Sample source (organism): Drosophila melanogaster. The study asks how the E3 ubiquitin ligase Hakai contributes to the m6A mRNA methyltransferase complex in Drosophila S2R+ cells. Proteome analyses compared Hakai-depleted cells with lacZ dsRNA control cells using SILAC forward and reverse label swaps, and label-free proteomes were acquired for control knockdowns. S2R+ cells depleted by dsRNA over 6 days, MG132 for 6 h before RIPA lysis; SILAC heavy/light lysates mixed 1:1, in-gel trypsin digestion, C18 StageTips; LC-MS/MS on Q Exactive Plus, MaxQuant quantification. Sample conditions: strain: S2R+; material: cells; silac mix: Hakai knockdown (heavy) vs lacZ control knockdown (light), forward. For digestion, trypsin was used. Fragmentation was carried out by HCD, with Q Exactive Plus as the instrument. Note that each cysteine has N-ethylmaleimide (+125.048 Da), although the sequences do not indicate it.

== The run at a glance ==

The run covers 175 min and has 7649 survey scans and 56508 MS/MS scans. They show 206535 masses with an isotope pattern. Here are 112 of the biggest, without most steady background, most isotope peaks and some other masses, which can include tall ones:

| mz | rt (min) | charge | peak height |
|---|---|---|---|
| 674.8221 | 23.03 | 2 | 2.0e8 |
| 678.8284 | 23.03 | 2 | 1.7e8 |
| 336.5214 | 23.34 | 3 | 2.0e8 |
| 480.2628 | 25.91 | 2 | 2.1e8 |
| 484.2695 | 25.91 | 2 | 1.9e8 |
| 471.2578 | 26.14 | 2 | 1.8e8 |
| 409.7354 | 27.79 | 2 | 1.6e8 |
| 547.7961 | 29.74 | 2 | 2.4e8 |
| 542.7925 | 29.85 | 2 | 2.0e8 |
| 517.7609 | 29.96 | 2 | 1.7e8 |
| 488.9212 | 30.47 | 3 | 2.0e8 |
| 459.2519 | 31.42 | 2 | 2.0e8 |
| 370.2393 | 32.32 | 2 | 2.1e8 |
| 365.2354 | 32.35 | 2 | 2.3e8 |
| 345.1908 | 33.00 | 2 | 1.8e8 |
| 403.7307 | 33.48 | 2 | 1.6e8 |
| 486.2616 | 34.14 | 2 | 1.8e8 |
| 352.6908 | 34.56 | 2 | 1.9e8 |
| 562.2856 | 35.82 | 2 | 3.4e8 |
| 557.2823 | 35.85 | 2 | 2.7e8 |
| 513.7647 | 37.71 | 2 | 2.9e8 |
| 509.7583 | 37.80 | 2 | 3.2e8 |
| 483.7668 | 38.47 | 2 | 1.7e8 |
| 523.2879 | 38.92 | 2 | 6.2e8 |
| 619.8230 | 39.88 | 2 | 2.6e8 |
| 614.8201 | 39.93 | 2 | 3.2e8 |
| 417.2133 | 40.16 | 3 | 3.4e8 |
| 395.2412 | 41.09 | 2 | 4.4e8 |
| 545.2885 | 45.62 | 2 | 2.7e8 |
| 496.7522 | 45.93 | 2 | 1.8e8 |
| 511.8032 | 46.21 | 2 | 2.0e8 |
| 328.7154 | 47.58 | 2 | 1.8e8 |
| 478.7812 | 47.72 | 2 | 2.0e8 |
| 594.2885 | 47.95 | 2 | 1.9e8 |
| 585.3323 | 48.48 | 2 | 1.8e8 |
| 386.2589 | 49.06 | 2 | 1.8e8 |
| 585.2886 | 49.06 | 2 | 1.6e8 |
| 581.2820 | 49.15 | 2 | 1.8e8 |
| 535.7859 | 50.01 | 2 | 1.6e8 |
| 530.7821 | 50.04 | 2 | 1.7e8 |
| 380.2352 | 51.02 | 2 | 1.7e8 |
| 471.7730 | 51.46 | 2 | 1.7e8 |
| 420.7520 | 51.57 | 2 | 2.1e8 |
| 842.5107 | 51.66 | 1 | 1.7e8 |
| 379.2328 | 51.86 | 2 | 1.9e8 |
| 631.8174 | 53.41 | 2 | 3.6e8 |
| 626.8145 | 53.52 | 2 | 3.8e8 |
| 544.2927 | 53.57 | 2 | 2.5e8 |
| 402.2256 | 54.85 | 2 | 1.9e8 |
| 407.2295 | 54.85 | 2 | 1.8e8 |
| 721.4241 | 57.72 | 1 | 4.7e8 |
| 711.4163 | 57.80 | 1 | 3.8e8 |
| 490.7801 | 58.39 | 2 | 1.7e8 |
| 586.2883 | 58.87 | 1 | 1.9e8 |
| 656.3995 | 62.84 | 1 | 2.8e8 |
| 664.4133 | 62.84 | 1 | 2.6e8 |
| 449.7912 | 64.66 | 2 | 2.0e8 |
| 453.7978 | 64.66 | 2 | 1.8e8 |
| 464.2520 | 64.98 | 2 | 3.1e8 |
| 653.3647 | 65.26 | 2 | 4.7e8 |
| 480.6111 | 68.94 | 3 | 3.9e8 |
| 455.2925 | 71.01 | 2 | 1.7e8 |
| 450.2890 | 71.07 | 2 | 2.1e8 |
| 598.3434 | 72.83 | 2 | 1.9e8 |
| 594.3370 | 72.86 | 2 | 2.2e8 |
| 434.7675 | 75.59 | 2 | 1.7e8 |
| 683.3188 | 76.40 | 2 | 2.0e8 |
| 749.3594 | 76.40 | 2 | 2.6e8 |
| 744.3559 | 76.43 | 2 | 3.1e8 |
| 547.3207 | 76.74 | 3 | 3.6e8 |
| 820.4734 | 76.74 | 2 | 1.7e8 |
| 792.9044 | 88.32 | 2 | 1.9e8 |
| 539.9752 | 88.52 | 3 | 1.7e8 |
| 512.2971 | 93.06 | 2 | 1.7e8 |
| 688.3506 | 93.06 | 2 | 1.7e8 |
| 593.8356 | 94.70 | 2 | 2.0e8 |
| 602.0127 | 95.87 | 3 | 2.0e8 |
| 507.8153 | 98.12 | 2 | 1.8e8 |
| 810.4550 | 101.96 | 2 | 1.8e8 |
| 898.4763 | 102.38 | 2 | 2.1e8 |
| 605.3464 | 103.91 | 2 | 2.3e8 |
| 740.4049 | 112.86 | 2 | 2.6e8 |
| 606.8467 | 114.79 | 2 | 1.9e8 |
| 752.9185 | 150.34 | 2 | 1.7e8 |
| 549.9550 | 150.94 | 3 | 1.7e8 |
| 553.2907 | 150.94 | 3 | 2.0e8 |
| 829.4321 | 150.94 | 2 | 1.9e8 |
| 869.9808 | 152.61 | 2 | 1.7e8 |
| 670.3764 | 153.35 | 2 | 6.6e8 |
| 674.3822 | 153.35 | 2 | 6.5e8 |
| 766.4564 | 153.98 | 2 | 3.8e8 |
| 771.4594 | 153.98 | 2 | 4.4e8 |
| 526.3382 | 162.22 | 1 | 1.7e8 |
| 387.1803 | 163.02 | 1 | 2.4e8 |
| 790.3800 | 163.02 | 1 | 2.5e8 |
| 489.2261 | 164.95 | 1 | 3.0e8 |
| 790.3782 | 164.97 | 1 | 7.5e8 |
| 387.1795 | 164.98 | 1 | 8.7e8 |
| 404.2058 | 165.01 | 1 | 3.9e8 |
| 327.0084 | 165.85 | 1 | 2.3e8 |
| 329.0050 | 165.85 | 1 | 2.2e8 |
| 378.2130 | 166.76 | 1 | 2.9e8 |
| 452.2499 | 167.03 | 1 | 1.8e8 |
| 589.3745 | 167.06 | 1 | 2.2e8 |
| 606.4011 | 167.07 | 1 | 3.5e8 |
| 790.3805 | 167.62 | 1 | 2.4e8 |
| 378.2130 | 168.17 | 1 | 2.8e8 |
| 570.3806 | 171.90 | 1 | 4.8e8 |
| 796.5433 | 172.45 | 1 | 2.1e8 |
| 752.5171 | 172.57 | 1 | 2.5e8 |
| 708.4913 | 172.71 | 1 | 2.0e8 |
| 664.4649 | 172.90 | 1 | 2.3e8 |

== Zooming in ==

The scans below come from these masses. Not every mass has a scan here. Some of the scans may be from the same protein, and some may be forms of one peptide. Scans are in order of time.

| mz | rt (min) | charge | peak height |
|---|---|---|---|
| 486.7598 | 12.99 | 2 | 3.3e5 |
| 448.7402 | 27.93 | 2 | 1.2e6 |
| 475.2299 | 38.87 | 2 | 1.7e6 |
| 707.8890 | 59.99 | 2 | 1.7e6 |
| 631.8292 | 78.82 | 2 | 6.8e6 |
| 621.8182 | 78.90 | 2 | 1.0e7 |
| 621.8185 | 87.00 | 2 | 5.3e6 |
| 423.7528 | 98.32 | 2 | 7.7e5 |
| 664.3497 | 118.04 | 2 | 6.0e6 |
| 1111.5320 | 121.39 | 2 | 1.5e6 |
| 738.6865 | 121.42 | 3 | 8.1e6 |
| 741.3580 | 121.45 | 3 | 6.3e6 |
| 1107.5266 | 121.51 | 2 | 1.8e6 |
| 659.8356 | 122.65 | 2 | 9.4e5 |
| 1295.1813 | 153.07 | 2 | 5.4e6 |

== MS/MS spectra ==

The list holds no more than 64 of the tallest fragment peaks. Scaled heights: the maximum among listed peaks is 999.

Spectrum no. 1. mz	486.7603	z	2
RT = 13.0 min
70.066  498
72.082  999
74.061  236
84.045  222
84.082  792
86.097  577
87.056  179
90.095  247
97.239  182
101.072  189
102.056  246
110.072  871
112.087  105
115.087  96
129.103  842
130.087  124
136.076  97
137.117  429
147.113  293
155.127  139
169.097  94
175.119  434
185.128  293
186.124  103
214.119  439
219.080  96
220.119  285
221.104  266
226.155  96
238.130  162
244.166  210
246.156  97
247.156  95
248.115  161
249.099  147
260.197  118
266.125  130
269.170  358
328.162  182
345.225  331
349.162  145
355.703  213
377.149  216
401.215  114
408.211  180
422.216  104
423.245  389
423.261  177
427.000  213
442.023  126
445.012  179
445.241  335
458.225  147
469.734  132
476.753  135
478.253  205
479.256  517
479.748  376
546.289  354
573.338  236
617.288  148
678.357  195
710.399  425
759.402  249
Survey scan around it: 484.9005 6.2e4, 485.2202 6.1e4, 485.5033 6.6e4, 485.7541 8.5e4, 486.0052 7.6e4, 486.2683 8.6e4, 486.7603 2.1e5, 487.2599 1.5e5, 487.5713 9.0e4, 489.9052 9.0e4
Matches:
- VNNVTPNSK [confident, 99%]
Peak labels:
147.11 → y1
445.24 → y4
546.29 → y5
759.40 → y7
214.12 → b2
328.16 → b3
129.10 → y1-H2O
130.09 → y1-NH3
186.12 → a2
70.07 → immonium P
72.08 → immonium V
74.06 → immonium T
84.08 → immonium K-NH3
87.06 → immonium N

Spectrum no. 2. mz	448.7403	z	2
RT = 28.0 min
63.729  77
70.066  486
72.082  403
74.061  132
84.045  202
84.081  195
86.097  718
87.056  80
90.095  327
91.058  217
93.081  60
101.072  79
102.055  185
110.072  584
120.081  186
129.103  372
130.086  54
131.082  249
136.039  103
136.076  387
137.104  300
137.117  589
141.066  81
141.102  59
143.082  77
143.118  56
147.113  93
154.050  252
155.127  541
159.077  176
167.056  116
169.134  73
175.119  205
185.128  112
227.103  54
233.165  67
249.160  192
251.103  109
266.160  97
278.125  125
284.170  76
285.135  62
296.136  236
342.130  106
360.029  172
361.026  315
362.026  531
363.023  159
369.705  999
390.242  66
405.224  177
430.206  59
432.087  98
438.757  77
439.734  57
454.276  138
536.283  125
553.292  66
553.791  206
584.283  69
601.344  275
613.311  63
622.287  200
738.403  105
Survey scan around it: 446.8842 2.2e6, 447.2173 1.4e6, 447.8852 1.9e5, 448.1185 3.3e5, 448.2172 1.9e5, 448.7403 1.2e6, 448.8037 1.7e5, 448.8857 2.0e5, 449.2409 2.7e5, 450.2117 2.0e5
Matches:
- SAHFGLEK(+8.01) [confident, 99%]
Peak labels:
155.13 → y1
284.17 → y2
454.28 → y4
601.34 → y5
738.40 → y6
369.71 → y6++
405.22 → y7++
159.08 → b2
296.14 → b3
613.31 → b6
137.12 → y1-H2O
266.16 → y2-H2O
141.07 → b2-H2O
278.13 → b3-H2O
131.08 → a2
439.73 → prec-H2O++
84.05 → immonium E-H2O
86.10 → immonium L/I
102.06 → immonium E
110.07 → immonium H
120.08 → immonium F

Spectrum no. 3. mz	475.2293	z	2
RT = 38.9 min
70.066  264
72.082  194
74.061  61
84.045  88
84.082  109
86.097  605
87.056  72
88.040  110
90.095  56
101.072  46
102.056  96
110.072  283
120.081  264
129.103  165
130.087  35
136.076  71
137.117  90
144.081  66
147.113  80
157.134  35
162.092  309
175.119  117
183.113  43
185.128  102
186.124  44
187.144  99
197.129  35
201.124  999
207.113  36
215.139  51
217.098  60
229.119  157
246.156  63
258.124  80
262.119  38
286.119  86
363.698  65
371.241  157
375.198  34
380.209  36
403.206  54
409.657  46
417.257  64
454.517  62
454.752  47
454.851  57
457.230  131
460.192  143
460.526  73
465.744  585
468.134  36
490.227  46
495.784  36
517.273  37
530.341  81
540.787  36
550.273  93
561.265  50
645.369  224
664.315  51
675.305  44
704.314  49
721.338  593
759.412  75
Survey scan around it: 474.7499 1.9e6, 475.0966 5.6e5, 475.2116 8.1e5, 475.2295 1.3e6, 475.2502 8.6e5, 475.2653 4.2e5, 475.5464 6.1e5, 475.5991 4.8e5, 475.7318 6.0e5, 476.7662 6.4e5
Matches:
- DIGNFNNR [confident, 99%]
Peak labels:
175.12 → y1
403.21 → y3
550.27 → y4
664.32 → y5
721.34 → y6
229.12 → b2
704.31 → y6-NH3
88.04 → a1
201.12 → a2
86.10 → immonium L/I
87.06 → immonium N
120.08 → immonium F

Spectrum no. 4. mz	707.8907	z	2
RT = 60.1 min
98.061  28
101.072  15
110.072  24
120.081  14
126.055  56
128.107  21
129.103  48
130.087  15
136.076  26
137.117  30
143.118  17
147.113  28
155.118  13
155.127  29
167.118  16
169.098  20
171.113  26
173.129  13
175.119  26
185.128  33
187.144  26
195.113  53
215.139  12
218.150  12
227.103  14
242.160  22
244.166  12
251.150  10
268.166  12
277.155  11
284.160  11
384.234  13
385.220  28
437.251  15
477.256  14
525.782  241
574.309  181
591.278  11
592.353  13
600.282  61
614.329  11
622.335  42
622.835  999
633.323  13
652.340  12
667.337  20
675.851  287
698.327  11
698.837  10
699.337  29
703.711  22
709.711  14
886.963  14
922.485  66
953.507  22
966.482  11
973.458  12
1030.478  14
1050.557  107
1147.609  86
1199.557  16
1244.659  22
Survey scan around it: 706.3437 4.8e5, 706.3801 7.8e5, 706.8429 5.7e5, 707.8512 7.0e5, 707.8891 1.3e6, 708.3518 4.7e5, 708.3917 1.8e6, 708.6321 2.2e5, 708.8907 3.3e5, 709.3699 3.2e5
Matches:
- VAPPPPLETEAASK(+8.01) [confident, 99%]
Peak labels:
155.13 → y1
242.16 → y2
384.23 → y4
614.33 → y6
953.51 → y9
477.26 → y9++
1050.56 → y10
525.78 → y10++
1147.61 → y11
574.31 → y11++
1244.66 → y12
622.84 → y12++
171.11 → b2
268.17 → b3
137.12 → y1-H2O
143.12 → a2
167.12 → internal PP-CO
169.10 → internal AP
195.11 → internal PP

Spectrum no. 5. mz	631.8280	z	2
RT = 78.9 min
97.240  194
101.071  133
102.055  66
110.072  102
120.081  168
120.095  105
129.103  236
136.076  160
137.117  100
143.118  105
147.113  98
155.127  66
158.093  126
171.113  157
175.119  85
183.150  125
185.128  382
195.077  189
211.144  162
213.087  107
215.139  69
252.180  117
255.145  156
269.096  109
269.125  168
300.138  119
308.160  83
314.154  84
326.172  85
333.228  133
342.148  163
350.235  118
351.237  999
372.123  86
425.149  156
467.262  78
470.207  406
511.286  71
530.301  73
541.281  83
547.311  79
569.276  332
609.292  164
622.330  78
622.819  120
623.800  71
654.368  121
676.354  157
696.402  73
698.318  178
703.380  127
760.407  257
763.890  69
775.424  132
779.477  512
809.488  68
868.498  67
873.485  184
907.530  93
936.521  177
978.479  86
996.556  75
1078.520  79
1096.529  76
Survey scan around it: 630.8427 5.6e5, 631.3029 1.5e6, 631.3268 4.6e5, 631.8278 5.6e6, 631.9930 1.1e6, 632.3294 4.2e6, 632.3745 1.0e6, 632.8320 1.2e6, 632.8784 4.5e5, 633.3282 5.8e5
Matches:
- CLQVEVDR(+10.01)R(+10.01) [confident, 99%]
Peak labels:
185.13 → y1
351.24 → y2
342.15 → b2
470.21 → b3
569.28 → b4
698.32 → b5
1078.52 → b8
333.23 → y2-H2O
314.15 → a2
541.28 → a4
622.82 → prec-H2O++
101.07 → immonium Q
102.06 → immonium E

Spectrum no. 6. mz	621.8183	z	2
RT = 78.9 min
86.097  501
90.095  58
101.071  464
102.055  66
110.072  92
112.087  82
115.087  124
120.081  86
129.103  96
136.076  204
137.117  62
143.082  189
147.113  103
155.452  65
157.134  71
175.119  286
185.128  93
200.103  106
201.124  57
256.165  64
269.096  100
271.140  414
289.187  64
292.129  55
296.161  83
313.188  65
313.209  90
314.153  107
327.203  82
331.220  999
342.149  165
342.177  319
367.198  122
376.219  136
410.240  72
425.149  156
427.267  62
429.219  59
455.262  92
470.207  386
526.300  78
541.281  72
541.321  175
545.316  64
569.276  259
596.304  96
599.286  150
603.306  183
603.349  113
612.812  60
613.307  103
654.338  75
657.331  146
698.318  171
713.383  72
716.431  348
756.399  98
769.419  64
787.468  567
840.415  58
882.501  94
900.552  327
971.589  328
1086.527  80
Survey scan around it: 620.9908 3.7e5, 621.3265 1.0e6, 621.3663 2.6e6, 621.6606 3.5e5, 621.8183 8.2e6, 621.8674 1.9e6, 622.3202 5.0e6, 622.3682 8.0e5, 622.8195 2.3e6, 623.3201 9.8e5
Against scan 5, the neutral mass is about 20.02 Da lighter. The peaks in common include scan 5's b2, b3, b4 and b5. Shifted by that mass: that scan's y2 to 331.22.
Matches:
- CLQVEVDRR [confident, 99%]
Peak labels:
175.12 → y1
331.22 → y2
545.32 → y4
342.15 → b2
470.21 → b3
569.28 → b4
698.32 → b5
313.21 → y2-H2O
429.22 → y3-NH3
657.33 → y5-NH3
756.40 → y6-NH3
314.15 → a2
541.28 → a4
612.81 → prec-H2O++
613.31 → prec-NH3++
86.10 → immonium L/I
101.07 → immonium Q
102.06 → immonium E
112.09 → immonium R-NH3
Probable co-eluting peptide: AAQALAINISAAK (2+), giving b2 143.08, y1 147.11, b3 271.14, y3 289.19, b4 342.18, y4 376.22, b5 455.26, b6 526.30, y6 603.35, y7 716.43, y8 787.47, y9 900.55, y10 971.59

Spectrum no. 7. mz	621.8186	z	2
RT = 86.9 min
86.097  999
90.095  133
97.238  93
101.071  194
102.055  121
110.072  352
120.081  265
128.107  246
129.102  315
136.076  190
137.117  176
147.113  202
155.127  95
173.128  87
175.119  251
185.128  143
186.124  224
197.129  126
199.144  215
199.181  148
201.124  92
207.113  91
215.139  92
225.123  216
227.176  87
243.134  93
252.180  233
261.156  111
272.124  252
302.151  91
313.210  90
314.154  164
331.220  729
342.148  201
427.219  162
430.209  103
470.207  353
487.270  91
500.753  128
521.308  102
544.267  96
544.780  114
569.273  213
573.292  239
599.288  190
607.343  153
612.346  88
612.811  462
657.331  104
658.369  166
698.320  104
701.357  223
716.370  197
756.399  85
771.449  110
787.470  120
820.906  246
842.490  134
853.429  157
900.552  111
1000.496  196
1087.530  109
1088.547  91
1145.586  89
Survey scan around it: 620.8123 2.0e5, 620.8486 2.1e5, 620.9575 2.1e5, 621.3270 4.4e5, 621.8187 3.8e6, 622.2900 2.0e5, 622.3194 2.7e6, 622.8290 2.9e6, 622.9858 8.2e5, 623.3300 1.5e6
The same precursor as scan 6, but 8 min later. The peaks in common include that scan's b2, b3, b4, b5, y1 and y2.
Matches:
- CLQVEVDRR [confident, 98%]
Peak labels:
175.12 → y1
331.22 → y2
342.15 → b2
470.21 → b3
569.27 → b4
698.32 → b5
313.21 → y2-H2O
657.33 → y5-NH3
756.40 → y6-NH3
314.15 → a2
612.81 → prec-H2O++
86.10 → immonium L/I
101.07 → immonium Q
102.06 → immonium E

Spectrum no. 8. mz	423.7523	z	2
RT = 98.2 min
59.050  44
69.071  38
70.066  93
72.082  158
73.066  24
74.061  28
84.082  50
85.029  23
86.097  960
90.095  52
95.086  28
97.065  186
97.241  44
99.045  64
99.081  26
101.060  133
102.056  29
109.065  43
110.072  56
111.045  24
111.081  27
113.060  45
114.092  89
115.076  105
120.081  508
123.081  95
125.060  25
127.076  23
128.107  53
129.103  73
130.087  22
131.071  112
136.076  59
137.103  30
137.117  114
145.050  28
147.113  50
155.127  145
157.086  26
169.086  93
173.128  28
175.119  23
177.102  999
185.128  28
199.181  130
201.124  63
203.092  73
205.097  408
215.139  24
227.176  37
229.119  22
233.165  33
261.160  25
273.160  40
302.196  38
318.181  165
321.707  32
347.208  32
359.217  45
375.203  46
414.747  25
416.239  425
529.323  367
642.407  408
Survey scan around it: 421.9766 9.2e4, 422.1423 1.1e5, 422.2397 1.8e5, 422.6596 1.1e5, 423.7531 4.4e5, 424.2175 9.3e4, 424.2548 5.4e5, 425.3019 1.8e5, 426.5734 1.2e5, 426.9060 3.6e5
Matches:
- GFLIGGFK(+8.01) [confident, 99%]
Peak labels:
155.13 → y1
302.20 → y2
359.22 → y3
416.24 → y4
529.32 → y5
642.41 → y6
321.71 → y6++
205.10 → b2
318.18 → b3
137.12 → y1-H2O
177.10 → a2
414.75 → prec-H2O++
199.18 → internal LI-CO
227.18 → internal LI
233.17 → internal FL-CO
261.16 → internal FL
375.20 → internal IGGF
86.10 → immonium L/I
120.08 → immonium F

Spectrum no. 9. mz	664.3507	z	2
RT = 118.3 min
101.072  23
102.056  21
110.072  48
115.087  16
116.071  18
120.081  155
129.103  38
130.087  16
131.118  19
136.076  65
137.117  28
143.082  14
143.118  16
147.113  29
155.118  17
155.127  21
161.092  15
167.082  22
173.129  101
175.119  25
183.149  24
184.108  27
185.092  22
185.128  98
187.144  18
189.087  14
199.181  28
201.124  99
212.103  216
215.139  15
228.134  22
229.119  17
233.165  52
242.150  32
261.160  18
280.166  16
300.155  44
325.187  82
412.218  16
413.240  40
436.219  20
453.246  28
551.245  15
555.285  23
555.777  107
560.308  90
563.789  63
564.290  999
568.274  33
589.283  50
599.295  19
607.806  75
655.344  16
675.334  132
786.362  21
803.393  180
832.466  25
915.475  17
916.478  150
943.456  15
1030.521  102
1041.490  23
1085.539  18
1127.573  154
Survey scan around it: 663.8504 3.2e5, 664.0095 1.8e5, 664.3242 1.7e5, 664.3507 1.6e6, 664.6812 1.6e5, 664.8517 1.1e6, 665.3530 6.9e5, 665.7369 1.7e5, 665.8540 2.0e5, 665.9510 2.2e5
Matches:
- LSPNLQDFLDR(+10.01) [confident, 99%]
Peak labels:
185.13 → y1
300.16 → y2
413.24 → y3
560.31 → y4
675.33 → y5
803.39 → y6
916.48 → y7
1030.52 → y8
1127.57 → y9
564.29 → y9++
607.81 → y10++
201.12 → b2
412.22 → b4
786.36 → y6-NH3
555.29 → y9-H2O++
555.78 → y9-NH3++
599.30 → y10-NH3++
280.17 → b3-H2O
173.13 → a2
655.34 → prec-H2O++
167.08 → internal SP-H2O
184.11 → internal PN-CO
185.09 → internal SP
212.10 → internal PN
228.13 → internal NL
229.12 → internal LD
233.17 → internal FL-CO
242.15 → internal LQ
261.16 → internal FL
325.19 → internal PNL
453.25 → internal PNLQ
568.27 → internal PNLQD
101.07 → immonium Q
120.08 → immonium F

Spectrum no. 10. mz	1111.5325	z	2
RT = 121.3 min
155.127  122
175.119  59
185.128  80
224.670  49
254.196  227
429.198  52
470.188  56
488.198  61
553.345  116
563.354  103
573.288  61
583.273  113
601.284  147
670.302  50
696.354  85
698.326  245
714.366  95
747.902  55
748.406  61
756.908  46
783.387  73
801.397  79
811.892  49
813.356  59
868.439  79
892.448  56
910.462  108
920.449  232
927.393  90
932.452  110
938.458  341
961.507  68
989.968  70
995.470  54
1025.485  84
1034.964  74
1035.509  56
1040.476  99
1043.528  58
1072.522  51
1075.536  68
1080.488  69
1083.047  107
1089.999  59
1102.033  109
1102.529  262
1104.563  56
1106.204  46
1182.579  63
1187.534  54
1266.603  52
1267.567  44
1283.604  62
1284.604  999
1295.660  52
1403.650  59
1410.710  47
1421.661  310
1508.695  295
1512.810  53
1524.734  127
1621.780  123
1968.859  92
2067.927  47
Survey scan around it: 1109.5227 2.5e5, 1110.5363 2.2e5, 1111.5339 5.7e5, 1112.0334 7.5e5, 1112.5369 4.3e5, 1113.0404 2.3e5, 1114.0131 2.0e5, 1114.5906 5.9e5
Matches:
- ATADELLSHPFLNDCSEVK(+8.01) [confident, 99%]
Peak labels:
155.13 → y1
254.20 → y2
698.33 → y5
813.36 → y6
927.39 → y7
1040.48 → y8
1187.53 → y9
1284.60 → y10
1421.66 → y11
1508.70 → y12
1621.78 → y13
932.45 → y15++
989.97 → y16++
1025.49 → y17++
488.20 → b5
601.28 → b6
714.37 → b7
801.40 → b8
938.46 → b9
1035.51 → b10
1182.58 → b11
1295.66 → b12
1524.73 → b14
1968.86 → b17
2067.93 → b18
1266.60 → y10-H2O
1267.57 → y10-NH3
1403.65 → y11-H2O
470.19 → b5-H2O
583.27 → b6-H2O
696.35 → b7-H2O
783.39 → b8-H2O
920.45 → b9-H2O
573.29 → a6
910.46 → a9
1102.53 → prec-H2O++
429.20 → internal ADEL

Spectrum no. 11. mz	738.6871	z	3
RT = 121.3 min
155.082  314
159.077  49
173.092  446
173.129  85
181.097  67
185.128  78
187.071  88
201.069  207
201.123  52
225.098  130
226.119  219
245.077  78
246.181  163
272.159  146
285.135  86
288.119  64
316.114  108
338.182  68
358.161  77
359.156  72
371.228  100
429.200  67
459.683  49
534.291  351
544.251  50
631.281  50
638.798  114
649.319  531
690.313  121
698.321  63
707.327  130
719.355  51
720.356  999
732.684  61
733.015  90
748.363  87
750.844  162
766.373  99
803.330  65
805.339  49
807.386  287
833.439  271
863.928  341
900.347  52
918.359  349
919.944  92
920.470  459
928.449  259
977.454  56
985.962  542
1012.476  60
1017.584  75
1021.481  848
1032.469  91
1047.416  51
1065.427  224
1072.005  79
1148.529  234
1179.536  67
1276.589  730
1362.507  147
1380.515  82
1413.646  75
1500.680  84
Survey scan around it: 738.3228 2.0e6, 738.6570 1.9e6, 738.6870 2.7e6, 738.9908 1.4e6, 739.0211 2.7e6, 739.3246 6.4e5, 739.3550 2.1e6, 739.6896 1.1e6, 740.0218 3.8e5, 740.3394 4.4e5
Compared with scan 10, this peptide measures about 8.01 Da lighter. Shifted by that mass: that scan's y2 to 246.18, y5 to 690.31, y6 to 805.34, y8 to 1032.47, y9 to 1179.54.
Matches:
- ATADELLSHPFLNDCSEVK [confident, 99%]
Peak labels:
246.18 → y2
690.31 → y5
805.34 → y6
1032.47 → y8
1179.54 → y9
1276.59 → y10
638.80 → y10++
1413.65 → y11
707.33 → y11++
1500.68 → y12
750.84 → y12++
807.39 → y13++
863.93 → y14++
928.45 → y15++
985.96 → y16++
1021.48 → y17++
1072.01 → y18++
173.09 → b2
359.16 → b4
698.32 → y11-H2O++
919.94 → y15-NH3++
977.45 → y16-NH3++
1012.48 → y17-H2O++
155.08 → b2-H2O
226.12 → b3-H2O
732.68 → prec-H2O+++
733.02 → prec-NH3+++
159.08 → internal AD-CO
173.13 → internal LS-CO
187.07 → internal AD
201.12 → internal LS
225.10 → internal SH
245.08 → internal DE
288.12 → internal TAD
316.11 → internal ADE
338.18 → internal LSH
358.16 → internal DEL
429.20 → internal ADEL

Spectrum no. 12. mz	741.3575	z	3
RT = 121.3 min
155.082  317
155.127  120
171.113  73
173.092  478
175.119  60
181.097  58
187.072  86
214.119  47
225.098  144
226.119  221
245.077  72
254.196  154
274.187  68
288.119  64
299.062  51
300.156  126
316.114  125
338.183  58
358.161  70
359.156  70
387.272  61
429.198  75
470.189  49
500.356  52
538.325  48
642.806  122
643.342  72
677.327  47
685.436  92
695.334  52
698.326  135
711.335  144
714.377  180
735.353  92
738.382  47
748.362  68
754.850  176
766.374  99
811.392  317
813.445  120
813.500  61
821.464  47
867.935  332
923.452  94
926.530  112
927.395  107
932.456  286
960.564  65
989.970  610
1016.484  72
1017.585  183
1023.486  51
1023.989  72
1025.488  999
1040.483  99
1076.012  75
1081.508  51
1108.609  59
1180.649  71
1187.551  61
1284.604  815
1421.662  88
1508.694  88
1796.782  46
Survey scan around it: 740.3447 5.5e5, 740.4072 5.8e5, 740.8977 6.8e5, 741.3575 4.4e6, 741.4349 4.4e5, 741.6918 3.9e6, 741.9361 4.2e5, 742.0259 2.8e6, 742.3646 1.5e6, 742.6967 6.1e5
The same neutral mass as scan 10, at another charge and at about the same time. Recurring here: that scan's y8, y9, y10, y11, y12, y15++, y16++ and y17++.
Matches:
- ATADELLSHPFLNDCSEVK(+8.01) [confident, 99%]
Peak labels:
155.13 → y1
254.20 → y2
698.33 → y5
927.40 → y7
1040.48 → y8
1187.55 → y9
1284.60 → y10
642.81 → y10++
1421.66 → y11
711.34 → y11++
1508.69 → y12
754.85 → y12++
811.39 → y13++
867.94 → y14++
932.46 → y15++
989.97 → y16++
1025.49 → y17++
1076.01 → y18++
173.09 → b2
359.16 → b4
923.45 → y15-H2O++
1016.48 → y17-H2O++
155.08 → b2-H2O
226.12 → b3-H2O
470.19 → b5-H2O
735.35 → prec-H2O+++
187.07 → internal AD
225.10 → internal SH
245.08 → internal DE
288.12 → internal TAD
316.11 → internal ADE
338.18 → internal LSH
358.16 → internal DEL
429.20 → internal ADEL

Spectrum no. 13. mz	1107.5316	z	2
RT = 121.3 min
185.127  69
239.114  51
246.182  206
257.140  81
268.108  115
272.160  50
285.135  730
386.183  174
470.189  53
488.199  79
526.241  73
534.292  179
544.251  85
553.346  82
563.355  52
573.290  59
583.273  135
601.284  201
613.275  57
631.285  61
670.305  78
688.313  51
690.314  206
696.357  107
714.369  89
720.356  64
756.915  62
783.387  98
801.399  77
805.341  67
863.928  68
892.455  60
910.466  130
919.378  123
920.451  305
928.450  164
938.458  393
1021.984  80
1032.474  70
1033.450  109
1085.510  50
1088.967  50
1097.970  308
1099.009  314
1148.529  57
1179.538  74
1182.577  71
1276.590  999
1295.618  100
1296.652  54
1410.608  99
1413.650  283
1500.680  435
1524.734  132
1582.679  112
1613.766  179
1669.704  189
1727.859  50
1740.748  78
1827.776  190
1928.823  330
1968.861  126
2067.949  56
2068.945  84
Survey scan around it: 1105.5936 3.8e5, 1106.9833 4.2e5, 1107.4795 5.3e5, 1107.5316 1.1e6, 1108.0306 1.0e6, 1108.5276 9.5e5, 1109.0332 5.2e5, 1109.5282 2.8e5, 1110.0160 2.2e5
Same neutral mass as scan 11, in a different charge state and at about the same time. The peaks in common include that scan's y6, y8, y9, y10, y11, y12, y14++ and y15++.
Matches:
- ATADELLSHPFLNDCSEVK [confident, 99%]
Peak labels:
246.18 → y2
690.31 → y5
805.34 → y6
919.38 → y7
1032.47 → y8
1179.54 → y9
1276.59 → y10
1413.65 → y11
1500.68 → y12
1613.77 → y13
863.93 → y14++
928.45 → y15++
488.20 → b5
601.28 → b6
714.37 → b7
801.40 → b8
938.46 → b9
1182.58 → b11
1524.73 → b14
1968.86 → b17
2067.95 → b18
470.19 → b5-H2O
583.27 → b6-H2O
696.36 → b7-H2O
783.39 → b8-H2O
920.45 → b9-H2O
573.29 → a6
910.47 → a9
1099.01 → prec-NH3++
2068.95 → b18 13C

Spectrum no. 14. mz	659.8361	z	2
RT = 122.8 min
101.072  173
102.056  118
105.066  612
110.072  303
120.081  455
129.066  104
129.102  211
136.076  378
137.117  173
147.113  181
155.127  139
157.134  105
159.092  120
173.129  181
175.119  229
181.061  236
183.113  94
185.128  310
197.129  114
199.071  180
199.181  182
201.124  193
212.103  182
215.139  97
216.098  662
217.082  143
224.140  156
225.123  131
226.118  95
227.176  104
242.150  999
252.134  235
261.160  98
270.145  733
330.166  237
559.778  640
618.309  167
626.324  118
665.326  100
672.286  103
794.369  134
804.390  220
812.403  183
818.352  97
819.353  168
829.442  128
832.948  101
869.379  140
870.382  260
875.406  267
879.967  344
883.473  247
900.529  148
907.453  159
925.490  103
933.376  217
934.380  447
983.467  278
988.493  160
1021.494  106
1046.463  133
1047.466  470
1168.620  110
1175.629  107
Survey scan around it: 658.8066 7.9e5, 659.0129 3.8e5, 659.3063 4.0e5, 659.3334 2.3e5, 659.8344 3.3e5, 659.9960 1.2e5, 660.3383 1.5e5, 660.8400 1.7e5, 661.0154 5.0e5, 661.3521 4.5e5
Compared with scan 9, the neutral mass is about 9.03 Da lighter. Shared peaks include scan 9's b2. Shifted by that mass, divided by the ion's charge: scan 9's y6 to 794.37, y7 to 907.45, y8 to 1021.49, y9++ to 559.78.
Matches:
- LSPNLQ(+0.98)DFLDR [probable, 90%]
Peak labels:
175.12 → y1
665.33 → y5
794.37 → y6
907.45 → y7
1021.49 → y8
559.78 → y9++
201.12 → b2
183.11 → b2-H2O
173.13 → a2
120.08 → immonium F

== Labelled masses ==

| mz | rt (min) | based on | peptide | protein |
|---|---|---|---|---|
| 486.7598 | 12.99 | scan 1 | VNNVTPNSK | LD23647p (Q9VK59) |
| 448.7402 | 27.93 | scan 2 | SAHFGLEK(+8.01) | LD23647p (Q9VK59) |
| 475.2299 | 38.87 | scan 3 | DIGNFNNR | LD23647p (Q9VK59) |
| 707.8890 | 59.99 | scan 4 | VAPPPPLETEAASK(+8.01) | LD23647p (Q9VK59) |
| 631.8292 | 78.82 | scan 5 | CLQVEVDR(+10.01)R(+10.01) | Pak3 |
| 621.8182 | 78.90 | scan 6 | CLQVEVDRR | Pak3 |
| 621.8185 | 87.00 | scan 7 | CLQVEVDRR | Pak3 |
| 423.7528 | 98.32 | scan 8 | GFLIGGFK(+8.01) | LD23647p (Q9VK59) |
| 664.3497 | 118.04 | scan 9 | LSPNLQDFLDR(+10.01) | Pak3 |
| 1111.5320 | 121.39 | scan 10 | ATADELLSHPFLNDCSEVK(+8.01) | Pak3 |
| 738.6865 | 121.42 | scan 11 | ATADELLSHPFLNDCSEVK | Pak3 |
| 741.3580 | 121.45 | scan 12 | ATADELLSHPFLNDCSEVK(+8.01) | Pak3 |
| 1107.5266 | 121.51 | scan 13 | ATADELLSHPFLNDCSEVK | Pak3 |
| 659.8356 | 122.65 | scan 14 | LSPNLQ(+0.98)DFLDR | Pak3 |
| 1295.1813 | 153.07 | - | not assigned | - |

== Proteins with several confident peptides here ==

- Scans 1, 2, 3, 4 and 8: 5 peptides of LD23647p (Dmel\CG5787, Q9VK59). These scans cover residues 295-302, 535-543, 653-666, 679-686 and 826-833 of its 950 residues.
- Scans 5, 6, 7, 9, 10, 11, 12, 13 and 14: 3 peptides of non-specific serine/threonine protein kinase (Pak3, A0A0B4KGS4). These scans cover residues 514-552 of its 583 residues.